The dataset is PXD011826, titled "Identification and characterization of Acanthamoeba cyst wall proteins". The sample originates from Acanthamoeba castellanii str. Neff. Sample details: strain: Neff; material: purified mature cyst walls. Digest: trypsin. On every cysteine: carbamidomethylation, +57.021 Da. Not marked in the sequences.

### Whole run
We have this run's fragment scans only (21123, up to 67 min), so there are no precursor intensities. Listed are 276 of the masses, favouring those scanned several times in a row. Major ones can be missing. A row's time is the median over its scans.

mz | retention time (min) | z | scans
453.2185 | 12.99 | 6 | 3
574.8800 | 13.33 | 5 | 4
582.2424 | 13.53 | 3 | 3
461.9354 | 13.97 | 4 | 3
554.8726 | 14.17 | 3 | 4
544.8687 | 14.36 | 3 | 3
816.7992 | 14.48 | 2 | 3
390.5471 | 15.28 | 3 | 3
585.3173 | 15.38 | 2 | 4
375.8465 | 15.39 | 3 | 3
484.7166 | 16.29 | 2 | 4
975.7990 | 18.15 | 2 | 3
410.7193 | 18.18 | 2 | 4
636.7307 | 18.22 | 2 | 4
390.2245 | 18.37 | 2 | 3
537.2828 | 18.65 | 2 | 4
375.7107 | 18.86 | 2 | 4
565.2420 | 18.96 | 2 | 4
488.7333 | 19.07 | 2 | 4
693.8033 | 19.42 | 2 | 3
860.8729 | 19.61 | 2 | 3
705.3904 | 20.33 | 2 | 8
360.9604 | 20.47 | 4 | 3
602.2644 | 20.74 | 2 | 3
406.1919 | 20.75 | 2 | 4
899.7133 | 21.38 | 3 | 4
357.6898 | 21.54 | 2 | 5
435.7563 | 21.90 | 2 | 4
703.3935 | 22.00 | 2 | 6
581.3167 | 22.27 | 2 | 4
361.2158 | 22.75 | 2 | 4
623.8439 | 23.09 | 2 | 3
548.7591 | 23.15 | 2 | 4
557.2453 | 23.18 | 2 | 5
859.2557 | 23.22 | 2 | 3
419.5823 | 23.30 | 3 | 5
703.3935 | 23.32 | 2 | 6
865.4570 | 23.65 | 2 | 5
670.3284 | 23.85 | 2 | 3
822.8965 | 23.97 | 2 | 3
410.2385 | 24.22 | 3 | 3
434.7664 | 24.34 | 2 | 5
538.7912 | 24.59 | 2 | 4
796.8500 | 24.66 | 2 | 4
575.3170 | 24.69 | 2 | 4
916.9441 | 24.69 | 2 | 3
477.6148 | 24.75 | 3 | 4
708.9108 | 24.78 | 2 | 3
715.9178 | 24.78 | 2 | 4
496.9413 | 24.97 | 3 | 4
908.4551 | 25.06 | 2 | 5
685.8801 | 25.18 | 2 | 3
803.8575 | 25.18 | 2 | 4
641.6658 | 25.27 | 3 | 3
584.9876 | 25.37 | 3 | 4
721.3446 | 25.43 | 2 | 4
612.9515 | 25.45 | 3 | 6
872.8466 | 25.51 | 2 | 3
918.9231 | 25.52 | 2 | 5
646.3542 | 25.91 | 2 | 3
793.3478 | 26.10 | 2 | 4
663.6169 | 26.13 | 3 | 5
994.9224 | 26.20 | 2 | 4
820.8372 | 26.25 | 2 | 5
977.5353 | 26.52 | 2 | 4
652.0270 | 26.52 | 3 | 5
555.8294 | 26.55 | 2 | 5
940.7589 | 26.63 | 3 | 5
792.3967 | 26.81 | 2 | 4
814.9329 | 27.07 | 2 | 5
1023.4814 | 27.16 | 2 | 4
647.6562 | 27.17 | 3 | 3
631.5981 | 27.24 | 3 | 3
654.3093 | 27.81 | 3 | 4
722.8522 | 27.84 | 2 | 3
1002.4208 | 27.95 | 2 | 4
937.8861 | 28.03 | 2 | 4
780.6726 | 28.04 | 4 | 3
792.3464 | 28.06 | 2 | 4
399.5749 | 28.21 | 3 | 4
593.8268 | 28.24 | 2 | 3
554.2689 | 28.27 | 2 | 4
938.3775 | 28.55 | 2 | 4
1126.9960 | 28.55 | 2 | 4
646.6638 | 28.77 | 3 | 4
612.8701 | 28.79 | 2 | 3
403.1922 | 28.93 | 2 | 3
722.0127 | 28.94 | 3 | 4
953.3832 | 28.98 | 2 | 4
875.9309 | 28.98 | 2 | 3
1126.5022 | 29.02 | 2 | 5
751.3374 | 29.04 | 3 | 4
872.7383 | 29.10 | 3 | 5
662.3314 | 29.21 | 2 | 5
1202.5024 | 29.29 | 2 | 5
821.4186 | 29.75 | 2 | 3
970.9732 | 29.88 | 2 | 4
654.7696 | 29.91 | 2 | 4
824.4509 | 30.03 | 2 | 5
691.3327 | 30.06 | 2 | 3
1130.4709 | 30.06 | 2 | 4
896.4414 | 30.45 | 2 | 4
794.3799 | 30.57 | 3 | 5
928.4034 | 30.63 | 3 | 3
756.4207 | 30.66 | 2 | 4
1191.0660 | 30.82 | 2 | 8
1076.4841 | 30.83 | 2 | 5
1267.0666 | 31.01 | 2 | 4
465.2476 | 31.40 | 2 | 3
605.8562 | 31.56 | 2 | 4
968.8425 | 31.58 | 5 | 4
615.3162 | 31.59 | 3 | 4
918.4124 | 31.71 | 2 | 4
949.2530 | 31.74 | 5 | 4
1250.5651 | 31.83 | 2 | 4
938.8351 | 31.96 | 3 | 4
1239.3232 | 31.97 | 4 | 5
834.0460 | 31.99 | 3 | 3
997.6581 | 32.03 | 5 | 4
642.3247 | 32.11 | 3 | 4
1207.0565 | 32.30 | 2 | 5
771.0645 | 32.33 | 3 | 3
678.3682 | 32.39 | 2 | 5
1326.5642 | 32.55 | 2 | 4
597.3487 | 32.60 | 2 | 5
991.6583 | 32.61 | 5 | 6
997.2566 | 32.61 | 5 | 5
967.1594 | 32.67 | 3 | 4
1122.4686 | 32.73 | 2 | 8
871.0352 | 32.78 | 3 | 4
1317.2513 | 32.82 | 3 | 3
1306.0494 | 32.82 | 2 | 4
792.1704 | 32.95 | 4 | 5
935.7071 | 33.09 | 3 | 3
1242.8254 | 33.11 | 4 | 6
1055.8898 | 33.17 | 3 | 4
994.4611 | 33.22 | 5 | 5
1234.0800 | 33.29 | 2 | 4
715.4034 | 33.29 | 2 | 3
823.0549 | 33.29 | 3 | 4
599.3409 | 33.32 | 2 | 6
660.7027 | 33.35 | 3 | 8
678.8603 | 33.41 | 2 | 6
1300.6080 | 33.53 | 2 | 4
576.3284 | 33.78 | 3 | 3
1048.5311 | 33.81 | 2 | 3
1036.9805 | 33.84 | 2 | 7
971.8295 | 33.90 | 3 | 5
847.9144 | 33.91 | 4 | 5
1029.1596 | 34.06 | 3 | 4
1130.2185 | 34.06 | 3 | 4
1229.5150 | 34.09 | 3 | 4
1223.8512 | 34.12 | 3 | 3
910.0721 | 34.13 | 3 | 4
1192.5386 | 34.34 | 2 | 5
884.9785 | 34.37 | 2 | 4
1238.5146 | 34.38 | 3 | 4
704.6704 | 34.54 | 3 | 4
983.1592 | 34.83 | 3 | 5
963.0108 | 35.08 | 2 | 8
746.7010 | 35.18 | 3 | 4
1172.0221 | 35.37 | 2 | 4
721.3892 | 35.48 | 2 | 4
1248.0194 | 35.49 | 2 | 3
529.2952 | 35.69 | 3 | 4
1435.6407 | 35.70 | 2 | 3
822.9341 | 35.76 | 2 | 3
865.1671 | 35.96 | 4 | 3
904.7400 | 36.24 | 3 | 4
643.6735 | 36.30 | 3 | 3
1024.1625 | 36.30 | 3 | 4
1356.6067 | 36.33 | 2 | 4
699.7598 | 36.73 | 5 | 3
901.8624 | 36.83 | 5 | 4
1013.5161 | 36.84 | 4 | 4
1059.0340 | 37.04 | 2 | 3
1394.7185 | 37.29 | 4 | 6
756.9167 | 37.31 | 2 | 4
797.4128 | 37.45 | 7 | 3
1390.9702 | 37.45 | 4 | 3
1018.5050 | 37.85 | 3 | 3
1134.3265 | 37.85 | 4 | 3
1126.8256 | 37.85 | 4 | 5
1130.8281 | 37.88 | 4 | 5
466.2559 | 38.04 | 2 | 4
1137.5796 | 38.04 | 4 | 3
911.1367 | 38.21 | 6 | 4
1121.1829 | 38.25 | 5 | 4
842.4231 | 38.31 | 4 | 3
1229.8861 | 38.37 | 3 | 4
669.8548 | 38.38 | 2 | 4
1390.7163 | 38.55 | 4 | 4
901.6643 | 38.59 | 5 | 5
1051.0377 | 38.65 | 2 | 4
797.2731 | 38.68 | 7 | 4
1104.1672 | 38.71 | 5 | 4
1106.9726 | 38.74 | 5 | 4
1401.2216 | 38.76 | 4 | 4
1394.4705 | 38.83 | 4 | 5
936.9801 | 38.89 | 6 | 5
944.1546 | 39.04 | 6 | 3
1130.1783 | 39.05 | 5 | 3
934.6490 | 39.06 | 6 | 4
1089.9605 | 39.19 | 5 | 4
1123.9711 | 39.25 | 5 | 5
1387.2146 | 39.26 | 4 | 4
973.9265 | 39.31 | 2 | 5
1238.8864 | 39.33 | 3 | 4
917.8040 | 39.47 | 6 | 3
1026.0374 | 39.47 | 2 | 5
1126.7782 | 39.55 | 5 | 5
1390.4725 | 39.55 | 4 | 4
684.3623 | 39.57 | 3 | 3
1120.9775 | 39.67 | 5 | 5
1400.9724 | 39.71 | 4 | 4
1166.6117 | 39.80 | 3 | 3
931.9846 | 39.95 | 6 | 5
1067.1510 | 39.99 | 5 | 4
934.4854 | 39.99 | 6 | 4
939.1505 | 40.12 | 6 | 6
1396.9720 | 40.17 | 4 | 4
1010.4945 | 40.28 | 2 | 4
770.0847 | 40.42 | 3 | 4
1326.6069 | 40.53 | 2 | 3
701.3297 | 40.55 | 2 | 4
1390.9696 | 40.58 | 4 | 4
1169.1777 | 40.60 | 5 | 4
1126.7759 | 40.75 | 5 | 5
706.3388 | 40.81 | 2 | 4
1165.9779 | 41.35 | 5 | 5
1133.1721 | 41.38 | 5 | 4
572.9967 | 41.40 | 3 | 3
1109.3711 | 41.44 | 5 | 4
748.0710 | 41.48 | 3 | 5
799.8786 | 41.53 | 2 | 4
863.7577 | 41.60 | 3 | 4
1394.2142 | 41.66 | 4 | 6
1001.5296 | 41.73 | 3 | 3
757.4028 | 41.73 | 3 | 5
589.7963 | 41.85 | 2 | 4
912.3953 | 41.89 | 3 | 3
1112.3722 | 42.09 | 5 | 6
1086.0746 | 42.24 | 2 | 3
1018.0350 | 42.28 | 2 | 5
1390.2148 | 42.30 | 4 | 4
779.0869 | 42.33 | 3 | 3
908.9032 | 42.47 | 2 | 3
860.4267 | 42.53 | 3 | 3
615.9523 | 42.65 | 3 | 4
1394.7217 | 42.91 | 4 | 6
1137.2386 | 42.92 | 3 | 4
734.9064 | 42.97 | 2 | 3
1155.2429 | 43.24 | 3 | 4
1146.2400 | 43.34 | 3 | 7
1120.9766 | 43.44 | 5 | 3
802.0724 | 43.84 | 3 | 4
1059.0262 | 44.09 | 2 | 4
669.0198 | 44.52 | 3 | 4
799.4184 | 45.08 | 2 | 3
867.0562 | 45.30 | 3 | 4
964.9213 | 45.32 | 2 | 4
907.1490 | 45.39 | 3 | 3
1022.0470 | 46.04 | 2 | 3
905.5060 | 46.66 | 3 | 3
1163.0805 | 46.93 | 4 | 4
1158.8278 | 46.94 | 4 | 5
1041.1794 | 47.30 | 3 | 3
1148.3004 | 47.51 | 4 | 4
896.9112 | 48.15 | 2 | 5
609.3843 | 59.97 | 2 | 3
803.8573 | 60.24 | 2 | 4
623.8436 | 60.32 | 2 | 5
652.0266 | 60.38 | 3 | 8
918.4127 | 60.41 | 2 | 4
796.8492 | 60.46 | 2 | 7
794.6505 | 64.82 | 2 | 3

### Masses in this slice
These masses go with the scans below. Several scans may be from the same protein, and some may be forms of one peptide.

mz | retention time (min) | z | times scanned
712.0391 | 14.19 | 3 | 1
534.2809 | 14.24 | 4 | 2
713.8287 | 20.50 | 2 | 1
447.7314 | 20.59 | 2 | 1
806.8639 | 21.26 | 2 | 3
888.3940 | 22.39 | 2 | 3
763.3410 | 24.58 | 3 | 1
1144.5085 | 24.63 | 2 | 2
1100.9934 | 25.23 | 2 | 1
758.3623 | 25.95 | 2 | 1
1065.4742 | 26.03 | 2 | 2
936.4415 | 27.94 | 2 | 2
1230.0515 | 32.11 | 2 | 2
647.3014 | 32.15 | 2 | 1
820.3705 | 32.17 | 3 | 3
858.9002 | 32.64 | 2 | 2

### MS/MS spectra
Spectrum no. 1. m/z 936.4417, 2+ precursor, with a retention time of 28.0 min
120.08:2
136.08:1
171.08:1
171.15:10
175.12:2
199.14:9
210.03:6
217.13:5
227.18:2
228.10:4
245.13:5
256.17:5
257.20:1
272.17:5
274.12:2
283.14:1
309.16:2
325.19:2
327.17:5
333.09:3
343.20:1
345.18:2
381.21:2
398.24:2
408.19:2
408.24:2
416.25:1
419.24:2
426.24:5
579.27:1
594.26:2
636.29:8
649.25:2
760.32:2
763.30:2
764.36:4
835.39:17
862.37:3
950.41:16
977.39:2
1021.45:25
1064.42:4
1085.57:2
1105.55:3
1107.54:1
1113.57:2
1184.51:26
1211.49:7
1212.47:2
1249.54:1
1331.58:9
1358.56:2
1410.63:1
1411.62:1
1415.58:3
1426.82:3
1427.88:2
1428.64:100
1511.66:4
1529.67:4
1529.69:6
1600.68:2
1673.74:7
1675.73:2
Ions assigned: 120.08 -> imm. F; 136.08 -> imm. Y; 171.15 -> a2; 175.12 -> y1; 199.14 -> b2; 217.13 -> PF-28 internal; 245.13 -> PF internal; 256.17 -> b3; 272.17 -> y2; 325.19 -> b4-18; 343.20 -> b4; 345.18 -> VGST internal; 408.19 -> PFY internal; 419.24 -> y3; 426.24 -> b5-18; 579.27 -> y4; 594.26 -> PFYAD internal; 636.29 -> y5; 835.39 -> y7; 950.41 -> y8; 1021.45 -> y9; 1184.51 -> y10; 1331.58 -> y11; 1410.63 -> y12-18; 1411.62 -> y12-17; 1428.64 -> y12; 1511.66 -> y13-18; 1529.69 -> y13; 1673.74 -> y15
Suggested sequence: VVGSTPFYADAQGCFPR 99%

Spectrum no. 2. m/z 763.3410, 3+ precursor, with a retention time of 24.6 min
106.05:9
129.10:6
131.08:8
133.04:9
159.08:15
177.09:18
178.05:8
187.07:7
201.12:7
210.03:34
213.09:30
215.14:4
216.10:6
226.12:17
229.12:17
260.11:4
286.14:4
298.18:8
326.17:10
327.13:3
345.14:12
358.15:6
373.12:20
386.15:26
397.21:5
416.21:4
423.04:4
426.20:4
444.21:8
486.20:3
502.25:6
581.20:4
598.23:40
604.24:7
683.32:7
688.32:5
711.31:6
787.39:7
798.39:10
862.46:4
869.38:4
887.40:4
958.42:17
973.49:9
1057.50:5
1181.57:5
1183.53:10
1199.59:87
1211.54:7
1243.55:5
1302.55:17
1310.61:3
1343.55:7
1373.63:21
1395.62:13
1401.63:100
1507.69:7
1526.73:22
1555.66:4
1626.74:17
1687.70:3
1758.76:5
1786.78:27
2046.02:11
Ions assigned: 106.05 -> y1; 131.08 -> a2; 133.04 -> imm. C(cam); 159.08 -> b2; 177.09 -> y2; 216.10 -> b3; 286.14 -> GEV internal; 326.17 -> PDI internal; 327.13 -> b4-18; 345.14 -> b4; 373.12 -> CPD internal; 386.15 -> PQC internal; 397.21 -> PDIA internal; 416.21 -> a5; 426.20 -> b5-18; 444.21 -> b5; 486.20 -> EVCP internal; 502.25 -> y5; 598.23 -> PQCPD internal; 604.24 -> b6; 711.31 -> PQCPDI internal; 869.38 -> y8-18; 887.40 -> y8; 1302.55 -> b12; 1373.63 -> a13; 1401.63 -> b13; 1626.74 -> b15; 1786.78 -> b16
Suggested sequence: SAGEVCPADRVCVPQCPDIAS 99%

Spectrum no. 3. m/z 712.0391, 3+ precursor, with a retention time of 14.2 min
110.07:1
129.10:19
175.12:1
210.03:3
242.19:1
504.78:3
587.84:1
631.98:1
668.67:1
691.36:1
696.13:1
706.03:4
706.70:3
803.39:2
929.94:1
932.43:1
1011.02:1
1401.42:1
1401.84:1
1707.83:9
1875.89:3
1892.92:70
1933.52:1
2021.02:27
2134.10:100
Ions assigned: 110.07 -> imm. H; 175.12 -> y1; 242.19 -> b2; 706.03 -> prec-18^3; 803.39 -> y7; 932.43 -> y8; 1011.02 -> y18^2; 1707.83 -> y15; 1875.89 -> y17-17; 1892.92 -> y17; 2021.02 -> y18; 2134.10 -> prec
Suggested sequence: LKGQGQRPVTHEEGEELAR 90%

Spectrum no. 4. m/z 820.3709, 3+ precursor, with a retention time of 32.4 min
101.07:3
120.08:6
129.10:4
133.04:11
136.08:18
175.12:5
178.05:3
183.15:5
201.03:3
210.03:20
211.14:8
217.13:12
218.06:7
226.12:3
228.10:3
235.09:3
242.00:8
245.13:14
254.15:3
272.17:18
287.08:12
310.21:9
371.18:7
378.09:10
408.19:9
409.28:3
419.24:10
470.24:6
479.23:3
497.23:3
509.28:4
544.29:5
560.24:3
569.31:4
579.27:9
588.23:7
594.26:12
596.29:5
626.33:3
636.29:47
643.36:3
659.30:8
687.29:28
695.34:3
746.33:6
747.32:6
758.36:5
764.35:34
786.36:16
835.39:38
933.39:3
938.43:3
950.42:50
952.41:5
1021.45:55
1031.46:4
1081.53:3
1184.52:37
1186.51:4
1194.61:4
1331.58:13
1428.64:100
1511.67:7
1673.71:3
Against scan 1, the neutral mass is about 587.22 Da heavier. Shared peaks include that scan's y4, y5, y7, y8, y9, y10, y11 and y12. Shifted by that mass: scan 1's b2 to 786.36 (b7 here).
Ions assigned: 101.07 -> imm. Q; 120.08 -> imm. F; 133.04 -> imm. C(cam); 136.08 -> imm. Y; 175.12 -> y1; 183.15 -> PL-28 internal; 211.14 -> PL internal; 217.13 -> PF-28 internal; 218.06 -> b2; 245.13 -> PF internal; 272.17 -> y2; 310.21 -> PLV internal; 371.18 -> CPL internal; 378.09 -> b3; 408.19 -> PFY internal; 409.28 -> PLVV internal; 419.24 -> y3; 470.24 -> CPLV internal; 479.23 -> PFYA internal; 560.24 -> a5; 579.27 -> y4; 588.23 -> b5; 594.26 -> PFYAD internal; 636.29 -> y5; 659.30 -> a6; 687.29 -> b6; 747.32 -> y6-17; 758.36 -> a7; 764.35 -> y6; 786.36 -> b7; 835.39 -> y7; 933.39 -> y8-17; 950.42 -> y8; 1021.45 -> y9; 1031.46 -> b10; 1184.52 -> y10; 1331.58 -> y11; 1428.64 -> y12; 1511.67 -> y13-18
Suggested sequence: GCCPLVVGSTPFYADAQGCFPR 99%

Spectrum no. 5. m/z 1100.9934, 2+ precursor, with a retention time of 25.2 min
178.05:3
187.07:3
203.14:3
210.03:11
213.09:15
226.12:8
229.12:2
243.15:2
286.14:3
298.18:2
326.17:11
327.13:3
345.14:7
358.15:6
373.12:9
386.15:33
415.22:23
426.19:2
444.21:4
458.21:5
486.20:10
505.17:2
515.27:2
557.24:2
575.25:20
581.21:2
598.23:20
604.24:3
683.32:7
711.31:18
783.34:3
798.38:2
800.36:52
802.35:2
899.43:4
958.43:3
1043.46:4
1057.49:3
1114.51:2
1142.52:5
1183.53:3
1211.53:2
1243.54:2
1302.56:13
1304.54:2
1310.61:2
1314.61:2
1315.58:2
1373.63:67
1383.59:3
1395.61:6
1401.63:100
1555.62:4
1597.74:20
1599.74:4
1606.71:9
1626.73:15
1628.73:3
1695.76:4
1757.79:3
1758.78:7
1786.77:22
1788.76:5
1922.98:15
Compared with scan 2, the neutral mass is about 87.03 Da lighter. Shared peaks include scan 2's b4, b5, b6, b12, b13, b15 and b16. Moved by the same mass: scan 2's y5 to 415.22 (y4 here), y8 to 800.36 (y7 here).
Ions assigned: 187.07 -> GE internal; 203.14 -> y2; 213.09 -> PD internal; 226.12 -> PQ internal; 229.12 -> EV internal; 286.14 -> GEV internal; 326.17 -> PDI internal; 327.13 -> b4-18; 345.14 -> b4; 373.12 -> CPD internal; 386.15 -> PQC internal; 415.22 -> y4; 426.19 -> b5-18; 444.21 -> b5; 486.20 -> EVCP internal; 515.27 -> RVCV internal; 557.24 -> y5-18; 575.25 -> y5; 598.23 -> PQCPD internal; 604.24 -> b6; 711.31 -> PQCPDI internal; 800.36 -> y7; 899.43 -> y8; 1043.46 -> b10; 1142.52 -> b11; 1302.56 -> b12; 1373.63 -> a13; 1401.63 -> b13; 1597.74 -> y14; 1626.73 -> b15; 1757.79 -> y15; 1758.78 -> a16; 1786.77 -> b16
Suggested sequence: SAGEVCPADRVCVPQCPDIA 99%

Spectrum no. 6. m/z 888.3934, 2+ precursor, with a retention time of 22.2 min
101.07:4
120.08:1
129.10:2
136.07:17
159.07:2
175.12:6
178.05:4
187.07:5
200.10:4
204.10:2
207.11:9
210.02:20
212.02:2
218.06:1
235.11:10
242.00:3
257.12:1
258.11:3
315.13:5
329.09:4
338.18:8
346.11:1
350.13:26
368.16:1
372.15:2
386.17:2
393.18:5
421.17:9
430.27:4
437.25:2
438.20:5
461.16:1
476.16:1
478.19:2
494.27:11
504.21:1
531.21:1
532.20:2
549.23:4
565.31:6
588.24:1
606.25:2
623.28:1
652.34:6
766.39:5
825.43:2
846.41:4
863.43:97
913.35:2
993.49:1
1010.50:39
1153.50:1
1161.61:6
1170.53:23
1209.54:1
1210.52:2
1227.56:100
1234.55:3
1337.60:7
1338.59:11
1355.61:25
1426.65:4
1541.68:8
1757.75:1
Ions assigned: 101.07 -> imm. Q; 120.08 -> imm. F; 136.07 -> imm. Y; 175.12 -> y1; 187.07 -> AD internal; 200.10 -> AQ internal; 207.11 -> a2; 218.06 -> GC internal; 235.11 -> b2; 257.12 -> AQG internal; 258.11 -> ADA internal; 315.13 -> DAQ internal; 338.18 -> y2; 350.13 -> b3; 372.15 -> DAQG internal; 386.17 -> ADAQ internal; 393.18 -> a4; 421.17 -> b4; 437.25 -> y3; 494.27 -> y4; 531.21 -> b5-18; 532.20 -> b5-17; 549.23 -> b5; 565.31 -> y5; 588.24 -> b6-18; 606.25 -> b6; 652.34 -> y6; 846.41 -> y8-17; 863.43 -> y8; 913.35 -> b8; 1010.50 -> y9; 1153.50 -> y10-17; 1170.53 -> y10; 1209.54 -> y11-18; 1210.52 -> y11-17; 1227.56 -> y11; 1337.60 -> y12-18; 1338.59 -> y12-17; 1355.61 -> y12; 1426.65 -> y13; 1541.68 -> y14
Suggested sequence: YADAQGCFPNSAGVYR 99%

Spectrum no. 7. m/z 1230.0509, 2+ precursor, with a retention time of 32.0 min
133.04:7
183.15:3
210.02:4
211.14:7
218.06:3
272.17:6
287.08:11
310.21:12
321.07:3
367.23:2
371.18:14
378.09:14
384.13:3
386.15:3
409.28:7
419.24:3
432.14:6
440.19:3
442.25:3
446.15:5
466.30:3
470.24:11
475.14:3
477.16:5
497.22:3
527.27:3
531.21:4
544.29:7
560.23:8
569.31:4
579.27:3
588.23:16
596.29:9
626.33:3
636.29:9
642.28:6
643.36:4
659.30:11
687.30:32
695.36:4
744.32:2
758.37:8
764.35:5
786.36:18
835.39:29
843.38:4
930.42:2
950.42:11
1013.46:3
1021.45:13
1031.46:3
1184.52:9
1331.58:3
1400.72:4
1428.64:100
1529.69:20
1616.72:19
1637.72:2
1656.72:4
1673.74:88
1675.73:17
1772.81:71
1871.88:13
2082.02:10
Same neutral mass as scan 4, at another charge and at about the same time. Recurring here: that scan's y5, y6, y7, y8, y9, y10, y11 and y12.
Ions assigned: 310.21 -> PLV internal; 321.07 -> CC internal; 371.18 -> CPL internal; 378.09 -> b3; 409.28 -> PLVV internal; 419.24 -> y3; 466.30 -> PLVVG internal; 470.24 -> CPLV internal; 475.14 -> b4; 531.21 -> CCPL internal; 560.23 -> a5; 579.27 -> y4; 588.23 -> b5; 636.29 -> y5; 659.30 -> a6; 687.30 -> b6; 758.37 -> a7; 764.35 -> y6; 786.36 -> b7; 835.39 -> y7; 843.38 -> b8; 930.42 -> b9; 950.42 -> y8; 1013.46 -> b10-18; 1021.45 -> y9; 1031.46 -> b10; 1184.52 -> y10; 1331.58 -> y11; 1428.64 -> y12; 1529.69 -> y13; 1616.72 -> y14; 1656.72 -> y15-17; 1673.74 -> y15; 1772.81 -> y16; 1871.88 -> y17; 2082.02 -> y19
Suggested sequence: GCCPLVVGSTPFYADAQGCFPR 99%

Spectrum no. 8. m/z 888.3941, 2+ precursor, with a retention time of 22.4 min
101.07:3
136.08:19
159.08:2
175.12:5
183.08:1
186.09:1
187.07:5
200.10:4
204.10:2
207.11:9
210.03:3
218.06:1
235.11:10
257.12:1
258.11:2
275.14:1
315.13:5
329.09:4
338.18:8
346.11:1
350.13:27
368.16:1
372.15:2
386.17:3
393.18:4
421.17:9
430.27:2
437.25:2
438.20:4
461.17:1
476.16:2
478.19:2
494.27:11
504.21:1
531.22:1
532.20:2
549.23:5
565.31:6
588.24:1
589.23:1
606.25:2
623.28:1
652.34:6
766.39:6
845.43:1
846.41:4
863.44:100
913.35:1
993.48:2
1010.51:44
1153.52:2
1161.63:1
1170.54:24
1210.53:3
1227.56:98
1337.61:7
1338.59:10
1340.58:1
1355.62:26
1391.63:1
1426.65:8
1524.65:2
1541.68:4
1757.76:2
The same precursor as scan 6 and at about the same time. Recurring here: that scan's y6, y8, y9, y10, y11, y12, y13 and y14.
Ions assigned: 101.07 -> imm. Q; 136.08 -> imm. Y; 159.08 -> SA internal; 175.12 -> y1; 186.09 -> QG internal; 187.07 -> AD internal; 200.10 -> AQ internal; 207.11 -> a2; 218.06 -> GC internal; 235.11 -> b2; 257.12 -> AQG internal; 258.11 -> ADA internal; 315.13 -> DAQ internal; 338.18 -> y2; 350.13 -> b3; 372.15 -> DAQG internal; 386.17 -> ADAQ internal; 393.18 -> a4; 421.17 -> b4; 437.25 -> y3; 494.27 -> y4; 531.22 -> b5-18; 532.20 -> b5-17; 549.23 -> b5; 565.31 -> y5; 588.24 -> b6-18; 589.23 -> b6-17; 606.25 -> b6; 652.34 -> y6; 766.39 -> y7; 845.43 -> y8-18; 846.41 -> y8-17; 863.44 -> y8; 913.35 -> b8; 993.48 -> y9-17; 1010.51 -> y9; 1153.52 -> y10-17; 1170.54 -> y10; 1210.53 -> y11-17; 1227.56 -> y11; 1337.61 -> y12-18; 1338.59 -> y12-17; 1355.62 -> y12; 1426.65 -> y13; 1524.65 -> y14-17; 1541.68 -> y14
Suggested sequence: YADAQGCFPNSAGVYR 99%

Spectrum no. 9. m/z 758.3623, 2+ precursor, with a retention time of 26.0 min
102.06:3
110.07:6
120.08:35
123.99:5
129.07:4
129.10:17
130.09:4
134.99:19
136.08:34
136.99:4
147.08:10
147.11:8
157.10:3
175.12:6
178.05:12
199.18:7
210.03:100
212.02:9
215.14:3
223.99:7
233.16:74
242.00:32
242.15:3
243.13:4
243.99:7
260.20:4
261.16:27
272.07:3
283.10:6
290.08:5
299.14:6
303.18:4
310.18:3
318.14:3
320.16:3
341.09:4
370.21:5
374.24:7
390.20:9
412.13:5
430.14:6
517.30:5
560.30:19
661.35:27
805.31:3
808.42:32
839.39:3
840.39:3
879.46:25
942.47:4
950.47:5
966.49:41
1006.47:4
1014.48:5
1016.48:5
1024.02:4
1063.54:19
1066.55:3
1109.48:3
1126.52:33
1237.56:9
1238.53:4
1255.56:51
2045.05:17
Ions assigned: 102.06 -> imm. E; 120.08 -> imm. F; 129.10 -> y1-18; 130.09 -> y1-17; 147.11 -> y1; 215.14 -> IE-28 internal; 233.16 -> a2; 243.13 -> IE internal; 260.20 -> y2; 261.16 -> b2; 272.07 -> EC-18 internal; 290.08 -> EC internal; 320.16 -> AFT internal; 374.24 -> y3; 390.20 -> b3; 560.30 -> y5; 661.35 -> y6; 808.42 -> y7; 879.46 -> y8; 966.49 -> y9; 1109.48 -> y10-17; 1126.52 -> y10; 1237.56 -> y11-18; 1255.56 -> y11
Suggested sequence: FIECSAFTGENLK 99%

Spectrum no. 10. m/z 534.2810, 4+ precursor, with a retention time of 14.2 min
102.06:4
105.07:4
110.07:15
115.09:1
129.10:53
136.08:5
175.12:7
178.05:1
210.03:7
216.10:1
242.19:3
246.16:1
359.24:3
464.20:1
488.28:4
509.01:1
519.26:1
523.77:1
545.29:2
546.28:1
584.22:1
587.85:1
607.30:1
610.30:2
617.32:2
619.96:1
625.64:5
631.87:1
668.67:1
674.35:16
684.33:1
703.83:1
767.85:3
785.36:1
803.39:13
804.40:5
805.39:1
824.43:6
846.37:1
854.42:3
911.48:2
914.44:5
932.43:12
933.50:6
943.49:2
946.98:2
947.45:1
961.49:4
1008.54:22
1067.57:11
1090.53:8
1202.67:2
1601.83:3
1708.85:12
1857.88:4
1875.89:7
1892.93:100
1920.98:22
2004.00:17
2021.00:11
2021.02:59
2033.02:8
Same neutral mass as scan 3, at another charge and at about the same time. The peaks in common include that scan's b2, y1, y7, y8, y17 and y18.
Ions assigned: 102.06 -> imm. E; 110.07 -> imm. H; 175.12 -> y1; 242.19 -> b2; 246.16 -> y2; 359.24 -> y3; 488.28 -> y4; 617.32 -> y5; 674.35 -> y6; 803.39 -> y7; 854.42 -> y15^2; 932.43 -> y8; 1202.67 -> b11; 1875.89 -> y17-17; 1892.93 -> y17; 2004.00 -> y18-17; 2021.02 -> y18
Suggested sequence: LKGQGQRPVTHEEGEELAR 99%

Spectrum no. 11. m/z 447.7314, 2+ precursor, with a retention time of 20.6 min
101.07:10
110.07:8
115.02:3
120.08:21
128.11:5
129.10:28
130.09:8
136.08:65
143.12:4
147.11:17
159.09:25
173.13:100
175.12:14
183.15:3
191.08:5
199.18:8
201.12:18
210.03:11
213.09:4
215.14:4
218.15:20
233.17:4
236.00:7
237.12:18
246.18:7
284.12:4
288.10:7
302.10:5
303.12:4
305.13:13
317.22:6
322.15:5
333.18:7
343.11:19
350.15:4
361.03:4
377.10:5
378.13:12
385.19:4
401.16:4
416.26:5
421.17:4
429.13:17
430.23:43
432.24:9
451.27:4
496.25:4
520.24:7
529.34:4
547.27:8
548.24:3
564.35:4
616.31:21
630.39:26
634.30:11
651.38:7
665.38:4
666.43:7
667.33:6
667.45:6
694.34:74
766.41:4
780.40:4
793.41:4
Ions assigned: 120.08 -> imm. F; 129.10 -> y1-18; 130.09 -> y1-17; 147.11 -> y1; 173.13 -> a2; 201.12 -> b2; 246.18 -> y2; 302.10 -> DDA internal; 317.22 -> y3; 378.13 -> FDD internal; 401.16 -> DDAV internal; 432.24 -> y4; 547.27 -> y5; 694.34 -> y6; 793.41 -> y7
Suggested sequence: TVFDDAVK 99%

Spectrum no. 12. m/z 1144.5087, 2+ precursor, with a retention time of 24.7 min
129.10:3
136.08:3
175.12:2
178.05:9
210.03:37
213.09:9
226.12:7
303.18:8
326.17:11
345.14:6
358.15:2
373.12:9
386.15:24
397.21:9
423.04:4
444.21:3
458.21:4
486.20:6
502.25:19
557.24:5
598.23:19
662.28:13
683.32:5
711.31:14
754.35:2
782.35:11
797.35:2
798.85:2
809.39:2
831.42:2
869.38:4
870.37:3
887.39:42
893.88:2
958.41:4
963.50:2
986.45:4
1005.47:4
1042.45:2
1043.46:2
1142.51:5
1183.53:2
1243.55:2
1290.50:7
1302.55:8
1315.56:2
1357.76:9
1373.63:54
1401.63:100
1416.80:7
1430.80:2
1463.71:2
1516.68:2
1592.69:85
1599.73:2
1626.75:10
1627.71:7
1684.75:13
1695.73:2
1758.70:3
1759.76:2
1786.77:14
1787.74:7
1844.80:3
Same neutral mass as scan 2, in a different charge state and at about the same time. Recurring here: that scan's b4, b5, b12, b13, b15, b16, y5 and y8.
Ions assigned: 326.17 -> PDI internal; 345.14 -> b4; 373.12 -> CPD internal; 386.15 -> PQC internal; 397.21 -> PDIA internal; 444.21 -> b5; 486.20 -> EVCP internal; 502.25 -> y5; 598.23 -> PQCPD internal; 662.28 -> y6; 711.31 -> PQCPDI internal; 869.38 -> y8-18; 870.37 -> y8-17; 887.39 -> y8; 893.88 -> b16^2; 986.45 -> y9; 1043.46 -> b10; 1142.51 -> b11; 1302.55 -> b12; 1373.63 -> a13; 1401.63 -> b13; 1516.68 -> y13; 1626.75 -> b15; 1684.75 -> y15; 1786.77 -> b16; 1844.80 -> y16
Suggested sequence: SAGEVCPADRVCVPQCPDIAS 99%

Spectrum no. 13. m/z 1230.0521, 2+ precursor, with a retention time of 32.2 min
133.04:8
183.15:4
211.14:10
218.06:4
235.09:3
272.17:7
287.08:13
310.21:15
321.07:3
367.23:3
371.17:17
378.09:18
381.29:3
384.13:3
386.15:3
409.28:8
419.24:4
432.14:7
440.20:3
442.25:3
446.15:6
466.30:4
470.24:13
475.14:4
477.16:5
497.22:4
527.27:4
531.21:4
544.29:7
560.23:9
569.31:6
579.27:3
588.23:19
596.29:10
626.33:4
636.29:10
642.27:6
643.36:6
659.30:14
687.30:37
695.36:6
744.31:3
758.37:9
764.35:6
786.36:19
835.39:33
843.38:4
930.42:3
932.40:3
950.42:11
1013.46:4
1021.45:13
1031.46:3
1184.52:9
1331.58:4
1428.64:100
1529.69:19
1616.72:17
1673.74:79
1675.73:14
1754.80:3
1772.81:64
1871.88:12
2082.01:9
Same neutral mass as scan 4, at another charge and at about the same time. Recurring here: that scan's y5, y6, y7, y8, y9, y10, y11 and y12.
Ions assigned: 133.04 -> imm. C(cam); 183.15 -> PL-28 internal; 211.14 -> PL internal; 218.06 -> b2; 272.17 -> y2; 310.21 -> PLV internal; 321.07 -> CC internal; 371.17 -> CPL internal; 378.09 -> b3; 409.28 -> PLVV internal; 419.24 -> y3; 466.30 -> PLVVG internal; 470.24 -> CPLV internal; 475.14 -> b4; 531.21 -> CCPL internal; 560.23 -> a5; 579.27 -> y4; 588.23 -> b5; 636.29 -> y5; 659.30 -> a6; 687.30 -> b6; 758.37 -> a7; 764.35 -> y6; 786.36 -> b7; 835.39 -> y7; 843.38 -> b8; 930.42 -> b9; 932.40 -> y8-18; 950.42 -> y8; 1013.46 -> b10-18; 1021.45 -> y9; 1031.46 -> b10; 1184.52 -> y10; 1331.58 -> y11; 1428.64 -> y12; 1529.69 -> y13; 1616.72 -> y14; 1673.74 -> y15; 1754.80 -> y16-18; 1772.81 -> y16; 1871.88 -> y17; 2082.01 -> y19
Suggested sequence: GCCPLVVGSTPFYADAQGCFPR 99%

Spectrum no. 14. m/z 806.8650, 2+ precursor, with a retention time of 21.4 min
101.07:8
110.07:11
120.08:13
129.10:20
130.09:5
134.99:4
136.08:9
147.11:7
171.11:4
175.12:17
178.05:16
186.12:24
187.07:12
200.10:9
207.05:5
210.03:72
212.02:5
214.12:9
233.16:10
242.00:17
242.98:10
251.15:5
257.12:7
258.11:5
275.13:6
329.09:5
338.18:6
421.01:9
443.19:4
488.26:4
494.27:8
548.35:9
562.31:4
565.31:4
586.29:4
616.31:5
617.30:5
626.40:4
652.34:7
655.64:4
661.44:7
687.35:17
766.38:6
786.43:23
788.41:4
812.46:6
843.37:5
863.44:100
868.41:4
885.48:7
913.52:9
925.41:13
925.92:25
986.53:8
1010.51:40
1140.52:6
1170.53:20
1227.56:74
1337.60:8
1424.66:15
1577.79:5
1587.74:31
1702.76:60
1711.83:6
Compared with scan 6, this peptide measures about 163.06 Da lighter. Shared peaks include that scan's y2, y4, y5, y6, y8, y9, y10 and y11. Moved by the same mass: that scan's b3 to 187.07 (b2 here), b4 to 258.11 (b3 here), b6 to 443.19 (b5 here).
Ions assigned: 101.07 -> imm. Q; 120.08 -> imm. F; 136.08 -> imm. Y; 175.12 -> y1; 187.07 -> b2; 257.12 -> AQG internal; 258.11 -> b3; 338.18 -> y2; 443.19 -> b5; 494.27 -> y4; 565.31 -> y5; 652.34 -> y6; 863.44 -> y8; 1010.51 -> y9; 1170.53 -> y10; 1227.56 -> y11; 1337.60 -> y12-18
Suggested sequence: ADAQGCFPNSAGVYR 99%

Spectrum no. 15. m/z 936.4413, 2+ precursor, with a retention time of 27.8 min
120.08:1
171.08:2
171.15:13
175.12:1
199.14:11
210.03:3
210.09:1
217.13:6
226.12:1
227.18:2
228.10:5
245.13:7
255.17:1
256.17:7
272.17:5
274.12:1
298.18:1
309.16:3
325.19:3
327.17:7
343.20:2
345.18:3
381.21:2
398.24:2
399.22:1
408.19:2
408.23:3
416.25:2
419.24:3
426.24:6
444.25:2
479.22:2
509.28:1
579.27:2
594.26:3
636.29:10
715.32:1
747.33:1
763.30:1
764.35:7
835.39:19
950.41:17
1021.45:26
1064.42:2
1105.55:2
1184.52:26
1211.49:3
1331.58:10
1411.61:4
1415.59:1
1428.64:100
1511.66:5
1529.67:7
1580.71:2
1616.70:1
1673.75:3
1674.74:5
The same precursor as scan 1 and at about the same time. Recurring here: scan 1's y7, y8, y9, y10, y11, y12, y13 and y15.
Ions assigned: 120.08 -> imm. F; 171.15 -> a2; 175.12 -> y1; 199.14 -> b2; 217.13 -> PF-28 internal; 245.13 -> PF internal; 256.17 -> b3; 272.17 -> y2; 325.19 -> b4-18; 343.20 -> b4; 345.18 -> VGST internal; 408.19 -> PFY internal; 416.25 -> a5; 419.24 -> y3; 426.24 -> b5-18; 444.25 -> b5; 579.27 -> y4; 594.26 -> PFYAD internal; 636.29 -> y5; 747.33 -> y6-17; 764.35 -> y6; 835.39 -> y7; 950.41 -> y8; 1021.45 -> y9; 1184.52 -> y10; 1331.58 -> y11; 1411.61 -> y12-17; 1428.64 -> y12; 1511.66 -> y13-18; 1529.67 -> y13; 1616.70 -> y14; 1673.75 -> y15; 1674.74 -> y15 isotope
Suggested sequence: VVGSTPFYADAQGCFPR 99%

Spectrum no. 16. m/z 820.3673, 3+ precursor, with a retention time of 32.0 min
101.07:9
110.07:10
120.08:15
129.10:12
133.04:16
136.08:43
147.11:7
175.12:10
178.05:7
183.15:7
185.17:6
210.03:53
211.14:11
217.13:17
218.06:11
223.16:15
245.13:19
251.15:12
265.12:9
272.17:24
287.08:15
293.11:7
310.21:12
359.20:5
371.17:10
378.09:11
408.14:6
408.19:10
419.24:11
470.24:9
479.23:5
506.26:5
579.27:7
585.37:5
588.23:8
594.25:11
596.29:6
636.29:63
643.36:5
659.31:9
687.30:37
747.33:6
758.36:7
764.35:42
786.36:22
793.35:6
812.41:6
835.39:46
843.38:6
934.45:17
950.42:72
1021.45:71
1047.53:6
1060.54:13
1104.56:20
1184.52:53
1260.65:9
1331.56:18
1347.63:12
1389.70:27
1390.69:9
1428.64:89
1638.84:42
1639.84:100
Same neutral mass as scan 7, at another charge and at about the same time. The peaks in common include scan 7's y4, y5, y6, y7, y8, y9, y10 and y12.
Ions assigned: 101.07 -> imm. Q; 120.08 -> imm. F; 133.04 -> imm. C(cam); 136.08 -> imm. Y; 175.12 -> y1; 183.15 -> PL-28 internal; 211.14 -> PL internal; 217.13 -> PF-28 internal; 218.06 -> b2; 245.13 -> PF internal; 272.17 -> y2; 310.21 -> PLV internal; 371.17 -> CPL internal; 378.09 -> b3; 408.19 -> PFY internal; 419.24 -> y3; 470.24 -> CPLV internal; 479.23 -> PFYA internal; 579.27 -> y4; 588.23 -> b5; 594.25 -> PFYAD internal; 636.29 -> y5; 687.30 -> b6; 747.33 -> y6-17; 764.35 -> y6; 786.36 -> b7; 835.39 -> y7; 843.38 -> b8; 950.42 -> y8; 1021.45 -> y9; 1184.52 -> y10; 1428.64 -> y12
Suggested sequence: GCCPLVVGSTPFYADAQGCFPR 99%

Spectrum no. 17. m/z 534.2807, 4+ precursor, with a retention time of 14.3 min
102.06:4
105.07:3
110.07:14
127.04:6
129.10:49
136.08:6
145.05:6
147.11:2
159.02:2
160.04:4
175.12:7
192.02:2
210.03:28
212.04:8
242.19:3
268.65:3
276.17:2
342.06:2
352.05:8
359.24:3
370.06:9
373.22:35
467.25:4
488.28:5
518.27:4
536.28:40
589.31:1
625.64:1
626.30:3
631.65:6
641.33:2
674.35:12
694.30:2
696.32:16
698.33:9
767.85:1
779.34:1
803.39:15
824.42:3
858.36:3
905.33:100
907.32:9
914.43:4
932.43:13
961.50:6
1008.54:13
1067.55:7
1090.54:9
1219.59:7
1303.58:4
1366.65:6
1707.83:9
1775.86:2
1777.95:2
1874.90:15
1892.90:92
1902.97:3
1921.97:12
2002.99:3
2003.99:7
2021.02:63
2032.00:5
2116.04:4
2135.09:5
Same precursor as scan 10 and at about the same time. Shared peaks include scan 10's y1, y3, y4, y6, y7, y8, y17 and y18.
Ions assigned: 102.06 -> imm. E; 110.07 -> imm. H; 175.12 -> y1; 242.19 -> b2; 359.24 -> y3; 467.25 -> b5-17; 488.28 -> y4; 626.30 -> y11-18^2; 631.65 -> y17^3; 674.35 -> y6; 803.39 -> y7; 914.43 -> y8-18; 932.43 -> y8; 1067.55 -> prec^2; 1366.65 -> y12; 1707.83 -> y15; 1775.86 -> b16; 1874.90 -> y17-18; 1892.90 -> y17; 2002.99 -> y18-18; 2003.99 -> y18-17; 2021.02 -> y18
Suggested sequence: LKGQGQRPVTHEEGEELAR 99%

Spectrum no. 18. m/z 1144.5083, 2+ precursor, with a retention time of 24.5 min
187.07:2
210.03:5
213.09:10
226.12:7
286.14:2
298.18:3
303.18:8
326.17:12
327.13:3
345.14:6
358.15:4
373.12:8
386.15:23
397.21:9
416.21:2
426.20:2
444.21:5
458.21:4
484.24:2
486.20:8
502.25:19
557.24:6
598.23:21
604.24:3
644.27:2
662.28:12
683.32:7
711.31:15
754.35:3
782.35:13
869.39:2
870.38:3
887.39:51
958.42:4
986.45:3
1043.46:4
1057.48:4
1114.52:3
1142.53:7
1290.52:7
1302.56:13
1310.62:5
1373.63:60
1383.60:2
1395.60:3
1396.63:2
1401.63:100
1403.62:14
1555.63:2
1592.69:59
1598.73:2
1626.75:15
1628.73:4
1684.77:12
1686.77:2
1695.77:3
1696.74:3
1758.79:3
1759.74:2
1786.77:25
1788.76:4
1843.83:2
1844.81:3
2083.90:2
The same precursor as scan 12 and at about the same time. The peaks in common include scan 12's b15, b16, y5, y6, y8, y9, y15 and y16.
Ions assigned: 187.07 -> GE internal; 213.09 -> PD internal; 226.12 -> PQ internal; 286.14 -> GEV internal; 326.17 -> PDI internal; 327.13 -> b4-18; 345.14 -> b4; 373.12 -> CPD internal; 386.15 -> PQC internal; 397.21 -> PDIA internal; 416.21 -> a5; 426.20 -> b5-18; 444.21 -> b5; 484.24 -> y5-18; 486.20 -> EVCP internal; 502.25 -> y5; 598.23 -> PQCPD internal; 604.24 -> b6; 644.27 -> y6-18; 662.28 -> y6; 711.31 -> PQCPDI internal; 887.39 -> y8; 986.45 -> y9; 1043.46 -> b10; 1142.53 -> b11; 1302.56 -> b12; 1373.63 -> a13; 1401.63 -> b13; 1626.75 -> b15; 1684.77 -> y15; 1786.77 -> b16; 1844.81 -> y16
Suggested sequence: SAGEVCPADRVCVPQCPDIAS 90%

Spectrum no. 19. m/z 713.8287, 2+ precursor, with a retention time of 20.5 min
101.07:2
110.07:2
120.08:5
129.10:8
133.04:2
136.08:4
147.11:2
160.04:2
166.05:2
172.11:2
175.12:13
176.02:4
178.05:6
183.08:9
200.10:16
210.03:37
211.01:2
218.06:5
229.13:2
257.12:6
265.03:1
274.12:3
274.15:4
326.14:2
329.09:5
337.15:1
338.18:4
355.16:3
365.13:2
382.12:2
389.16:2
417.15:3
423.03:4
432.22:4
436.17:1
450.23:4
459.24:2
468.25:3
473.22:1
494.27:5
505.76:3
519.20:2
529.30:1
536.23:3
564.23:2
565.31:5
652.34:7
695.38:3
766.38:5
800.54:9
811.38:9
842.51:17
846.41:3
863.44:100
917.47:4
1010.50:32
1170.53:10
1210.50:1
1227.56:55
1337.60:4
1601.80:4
Relative to scan 14, the neutral mass is about 186.07 Da lighter. Recurring here: that scan's y2, y4, y5, y6, y8, y9, y10 and y11.
Ions assigned: 101.07 -> imm. Q; 120.08 -> imm. F; 133.04 -> imm. C(cam); 136.08 -> imm. Y; 172.11 -> a2; 175.12 -> y1; 183.08 -> b2-17; 200.10 -> b2; 218.06 -> GC internal; 229.13 -> a3; 257.12 -> b3; 338.18 -> y2; 365.13 -> GCF internal; 389.16 -> a4; 417.15 -> b4; 432.22 -> y8^2; 494.27 -> y4; 505.76 -> y9^2; 519.20 -> CFPN internal; 536.23 -> a5; 564.23 -> b5; 565.31 -> y5; 652.34 -> y6; 766.38 -> y7; 846.41 -> y8-17; 863.44 -> y8; 1010.50 -> y9; 1170.53 -> y10; 1227.56 -> y11; 1337.60 -> y12-18
Suggested sequence: AQGCFPNSAGVYR 99%

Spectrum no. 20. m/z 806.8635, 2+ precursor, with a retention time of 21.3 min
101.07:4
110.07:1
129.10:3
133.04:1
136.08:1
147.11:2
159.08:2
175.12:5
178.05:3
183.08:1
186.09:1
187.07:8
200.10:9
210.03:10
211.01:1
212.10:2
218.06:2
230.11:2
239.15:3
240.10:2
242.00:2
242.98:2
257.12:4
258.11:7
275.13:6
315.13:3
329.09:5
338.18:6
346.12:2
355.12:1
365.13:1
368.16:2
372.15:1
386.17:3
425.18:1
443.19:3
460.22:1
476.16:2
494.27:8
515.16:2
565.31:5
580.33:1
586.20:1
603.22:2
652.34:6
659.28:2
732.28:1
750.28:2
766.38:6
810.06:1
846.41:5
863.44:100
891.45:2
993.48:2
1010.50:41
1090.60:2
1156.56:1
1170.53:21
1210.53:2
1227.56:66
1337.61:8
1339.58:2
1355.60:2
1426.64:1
Same precursor as scan 14 and at about the same time. Recurring here: that scan's y2, y4, y5, y6, y8, y9, y10 and y11.
Ions assigned: 101.07 -> imm. Q; 133.04 -> imm. C(cam); 136.08 -> imm. Y; 159.08 -> a2; 175.12 -> y1; 186.09 -> QG internal; 187.07 -> b2; 200.10 -> AQ internal; 212.10 -> PN internal; 218.06 -> GC internal; 230.11 -> a3; 240.10 -> b3-18; 257.12 -> AQG internal; 258.11 -> b3; 315.13 -> DAQ internal; 338.18 -> y2; 346.12 -> QGC internal; 365.13 -> GCF internal; 368.16 -> b4-18; 372.15 -> DAQG internal; 386.17 -> b4; 425.18 -> b5-18; 443.19 -> b5; 494.27 -> y4; 565.31 -> y5; 586.20 -> b6-17; 603.22 -> b6; 652.34 -> y6; 732.28 -> b7-18; 750.28 -> b7; 766.38 -> y7; 846.41 -> y8-17; 863.44 -> y8; 993.48 -> y9-17; 1010.50 -> y9; 1170.53 -> y10; 1210.53 -> y11-17; 1227.56 -> y11; 1337.61 -> y12-18; 1355.60 -> y12
Suggested sequence: ADAQGCFPNSAGVYR 99%

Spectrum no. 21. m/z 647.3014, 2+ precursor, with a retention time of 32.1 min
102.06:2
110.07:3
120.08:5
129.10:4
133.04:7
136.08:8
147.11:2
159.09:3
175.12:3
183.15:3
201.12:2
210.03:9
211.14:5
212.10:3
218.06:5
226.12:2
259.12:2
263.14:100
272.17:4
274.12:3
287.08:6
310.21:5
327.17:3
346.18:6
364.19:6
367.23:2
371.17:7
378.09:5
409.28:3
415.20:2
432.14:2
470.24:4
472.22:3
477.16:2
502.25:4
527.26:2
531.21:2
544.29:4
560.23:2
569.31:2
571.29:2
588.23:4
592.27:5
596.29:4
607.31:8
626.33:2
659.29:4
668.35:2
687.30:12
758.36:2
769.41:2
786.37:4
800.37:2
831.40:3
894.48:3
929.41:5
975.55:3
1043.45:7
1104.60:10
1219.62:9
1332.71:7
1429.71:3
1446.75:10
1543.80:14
Against scan 16, the neutral mass is about 1165.49 Da lighter. Recurring here: scan 16's b2, b3, b5, b6 and b7. Shifted by that mass: that scan's y12 to 263.14 (y2 here).
Ions assigned: 120.08 -> imm. F; 133.04 -> imm. C(cam); 183.15 -> PL-28 internal; 211.14 -> PL internal; 218.06 -> b2; 263.14 -> y2; 310.21 -> PLV internal; 346.18 -> y3-18; 364.19 -> y3; 371.17 -> CPL internal; 378.09 -> b3; 409.28 -> PLVV internal; 470.24 -> CPLV internal; 531.21 -> CCPL internal; 588.23 -> b5; 607.31 -> y6; 687.30 -> b6; 786.37 -> b7
Suggested sequence: GCCPLVVGSTPF 99%

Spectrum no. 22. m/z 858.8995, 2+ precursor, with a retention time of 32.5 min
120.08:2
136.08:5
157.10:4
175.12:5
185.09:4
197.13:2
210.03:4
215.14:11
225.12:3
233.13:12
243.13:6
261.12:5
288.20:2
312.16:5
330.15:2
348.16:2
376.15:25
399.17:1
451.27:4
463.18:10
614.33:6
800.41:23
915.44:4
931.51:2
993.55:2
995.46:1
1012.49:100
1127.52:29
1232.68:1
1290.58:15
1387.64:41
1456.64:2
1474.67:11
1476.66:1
Ions assigned: none
Suggested sequence: unassigned

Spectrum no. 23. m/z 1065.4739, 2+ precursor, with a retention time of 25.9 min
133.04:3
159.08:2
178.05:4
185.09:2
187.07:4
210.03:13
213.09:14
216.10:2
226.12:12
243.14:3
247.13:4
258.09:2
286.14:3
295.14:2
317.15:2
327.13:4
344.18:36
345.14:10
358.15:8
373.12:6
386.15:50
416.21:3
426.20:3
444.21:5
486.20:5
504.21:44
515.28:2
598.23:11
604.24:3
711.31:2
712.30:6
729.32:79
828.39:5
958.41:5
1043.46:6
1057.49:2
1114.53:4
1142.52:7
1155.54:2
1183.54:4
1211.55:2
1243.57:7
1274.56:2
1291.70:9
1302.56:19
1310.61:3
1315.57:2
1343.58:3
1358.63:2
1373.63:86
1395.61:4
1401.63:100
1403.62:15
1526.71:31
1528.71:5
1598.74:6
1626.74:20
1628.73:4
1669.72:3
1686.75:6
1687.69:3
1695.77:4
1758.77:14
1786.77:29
Relative to scan 5, the neutral mass is about 71.04 Da lighter. Shared peaks include scan 5's b5, b6, b10, b11, b12, b13, b15 and b16. Moved by the same mass: scan 5's y4 to 344.18 (y3 here), y5 to 504.21 (y4 here), y7 to 729.32 (y6 here), y8 to 828.39 (y7 here), y14 to 1526.71 (y13 here).
Ions assigned: 133.04 -> imm. C(cam); 159.08 -> b2; 185.09 -> PD-28 internal; 187.07 -> GE internal; 213.09 -> PD internal; 216.10 -> b3; 226.12 -> PQ internal; 247.13 -> y2; 286.14 -> GEV internal; 317.15 -> a4; 327.13 -> b4-18; 344.18 -> y3; 345.14 -> b4; 373.12 -> CPD internal; 386.15 -> PQC internal; 416.21 -> a5; 426.20 -> b5-18; 444.21 -> b5; 486.20 -> y4-18; 504.21 -> y4; 515.28 -> RVCV internal; 598.23 -> PQCPD internal; 604.24 -> b6; 711.31 -> y6-18; 712.30 -> y6-17; 729.32 -> y6; 828.39 -> y7; 1043.46 -> b10; 1114.53 -> a11; 1142.52 -> b11; 1274.56 -> a12; 1302.56 -> b12; 1373.63 -> a13; 1401.63 -> b13; 1526.71 -> y13; 1598.74 -> a15; 1626.74 -> b15; 1669.72 -> y14-17; 1686.75 -> y14; 1758.77 -> a16; 1786.77 -> b16
Suggested sequence: SAGEVCPADRVCVPQCPDI 99%

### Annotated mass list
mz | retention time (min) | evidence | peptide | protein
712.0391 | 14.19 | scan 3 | LKGQGQRPVTHEEGEELAR | Rho family, small GTP binding protein Rac3, putative (L8HE18)
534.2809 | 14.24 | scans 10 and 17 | LKGQGQRPVTHEEGEELAR | Rho family, small GTP binding protein Rac3, putative (L8HE18)
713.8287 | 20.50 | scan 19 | AQGCFPNSAGVYR | Uncharacterized protein (L8GYL6)
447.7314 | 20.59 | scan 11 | TVFDDAVK | Rho family, small GTP binding protein Rac3, putative (L8HE18)
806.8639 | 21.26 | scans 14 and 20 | ADAQGCFPNSAGVYR | Uncharacterized protein (L8GYL6)
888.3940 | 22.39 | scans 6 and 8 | YADAQGCFPNSAGVYR | Uncharacterized protein (L8GYL6)
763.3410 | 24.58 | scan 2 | SAGEVCPADRVCVPQCPDIAS | Uncharacterized protein (L8GYL6)
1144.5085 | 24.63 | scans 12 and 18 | SAGEVCPADRVCVPQCPDIAS | Uncharacterized protein (L8GYL6)
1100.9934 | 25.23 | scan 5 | SAGEVCPADRVCVPQCPDIA | Uncharacterized protein (L8GYL6)
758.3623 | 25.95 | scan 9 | FIECSAFTGENLK | Rho family, small GTP binding protein Rac3, putative (L8HE18)
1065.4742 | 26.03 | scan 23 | SAGEVCPADRVCVPQCPDI | Uncharacterized protein (L8GYL6)
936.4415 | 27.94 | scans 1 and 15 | VVGSTPFYADAQGCFPR | Uncharacterized protein (L8GYL6)
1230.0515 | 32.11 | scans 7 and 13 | GCCPLVVGSTPFYADAQGCFPR | Uncharacterized protein (L8GYL6)
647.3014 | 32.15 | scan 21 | GCCPLVVGSTPF | Uncharacterized protein (L8GYL6)
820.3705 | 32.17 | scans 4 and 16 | GCCPLVVGSTPFYADAQGCFPR | Uncharacterized protein (L8GYL6)
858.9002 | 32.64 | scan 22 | unlabelled | -

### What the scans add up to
- Scans 1, 2, 4, 5, 6, 7, 8, 12, 13, 14, 15, 16, 18, 19, 20, 21 and 23: 9 peptides of Uncharacterized protein (ACA1_083920, L8GYL6). These scans cover residues 34-55 and 63-99 of its 185 residues.
- Scans 3, 9, 10, 11 and 17: 3 peptides of Rho family, small GTP binding protein Rac3, putative (ACA1_034510, L8HE18). These scans cover residues 131-149 and 156-176 of its 193 residues.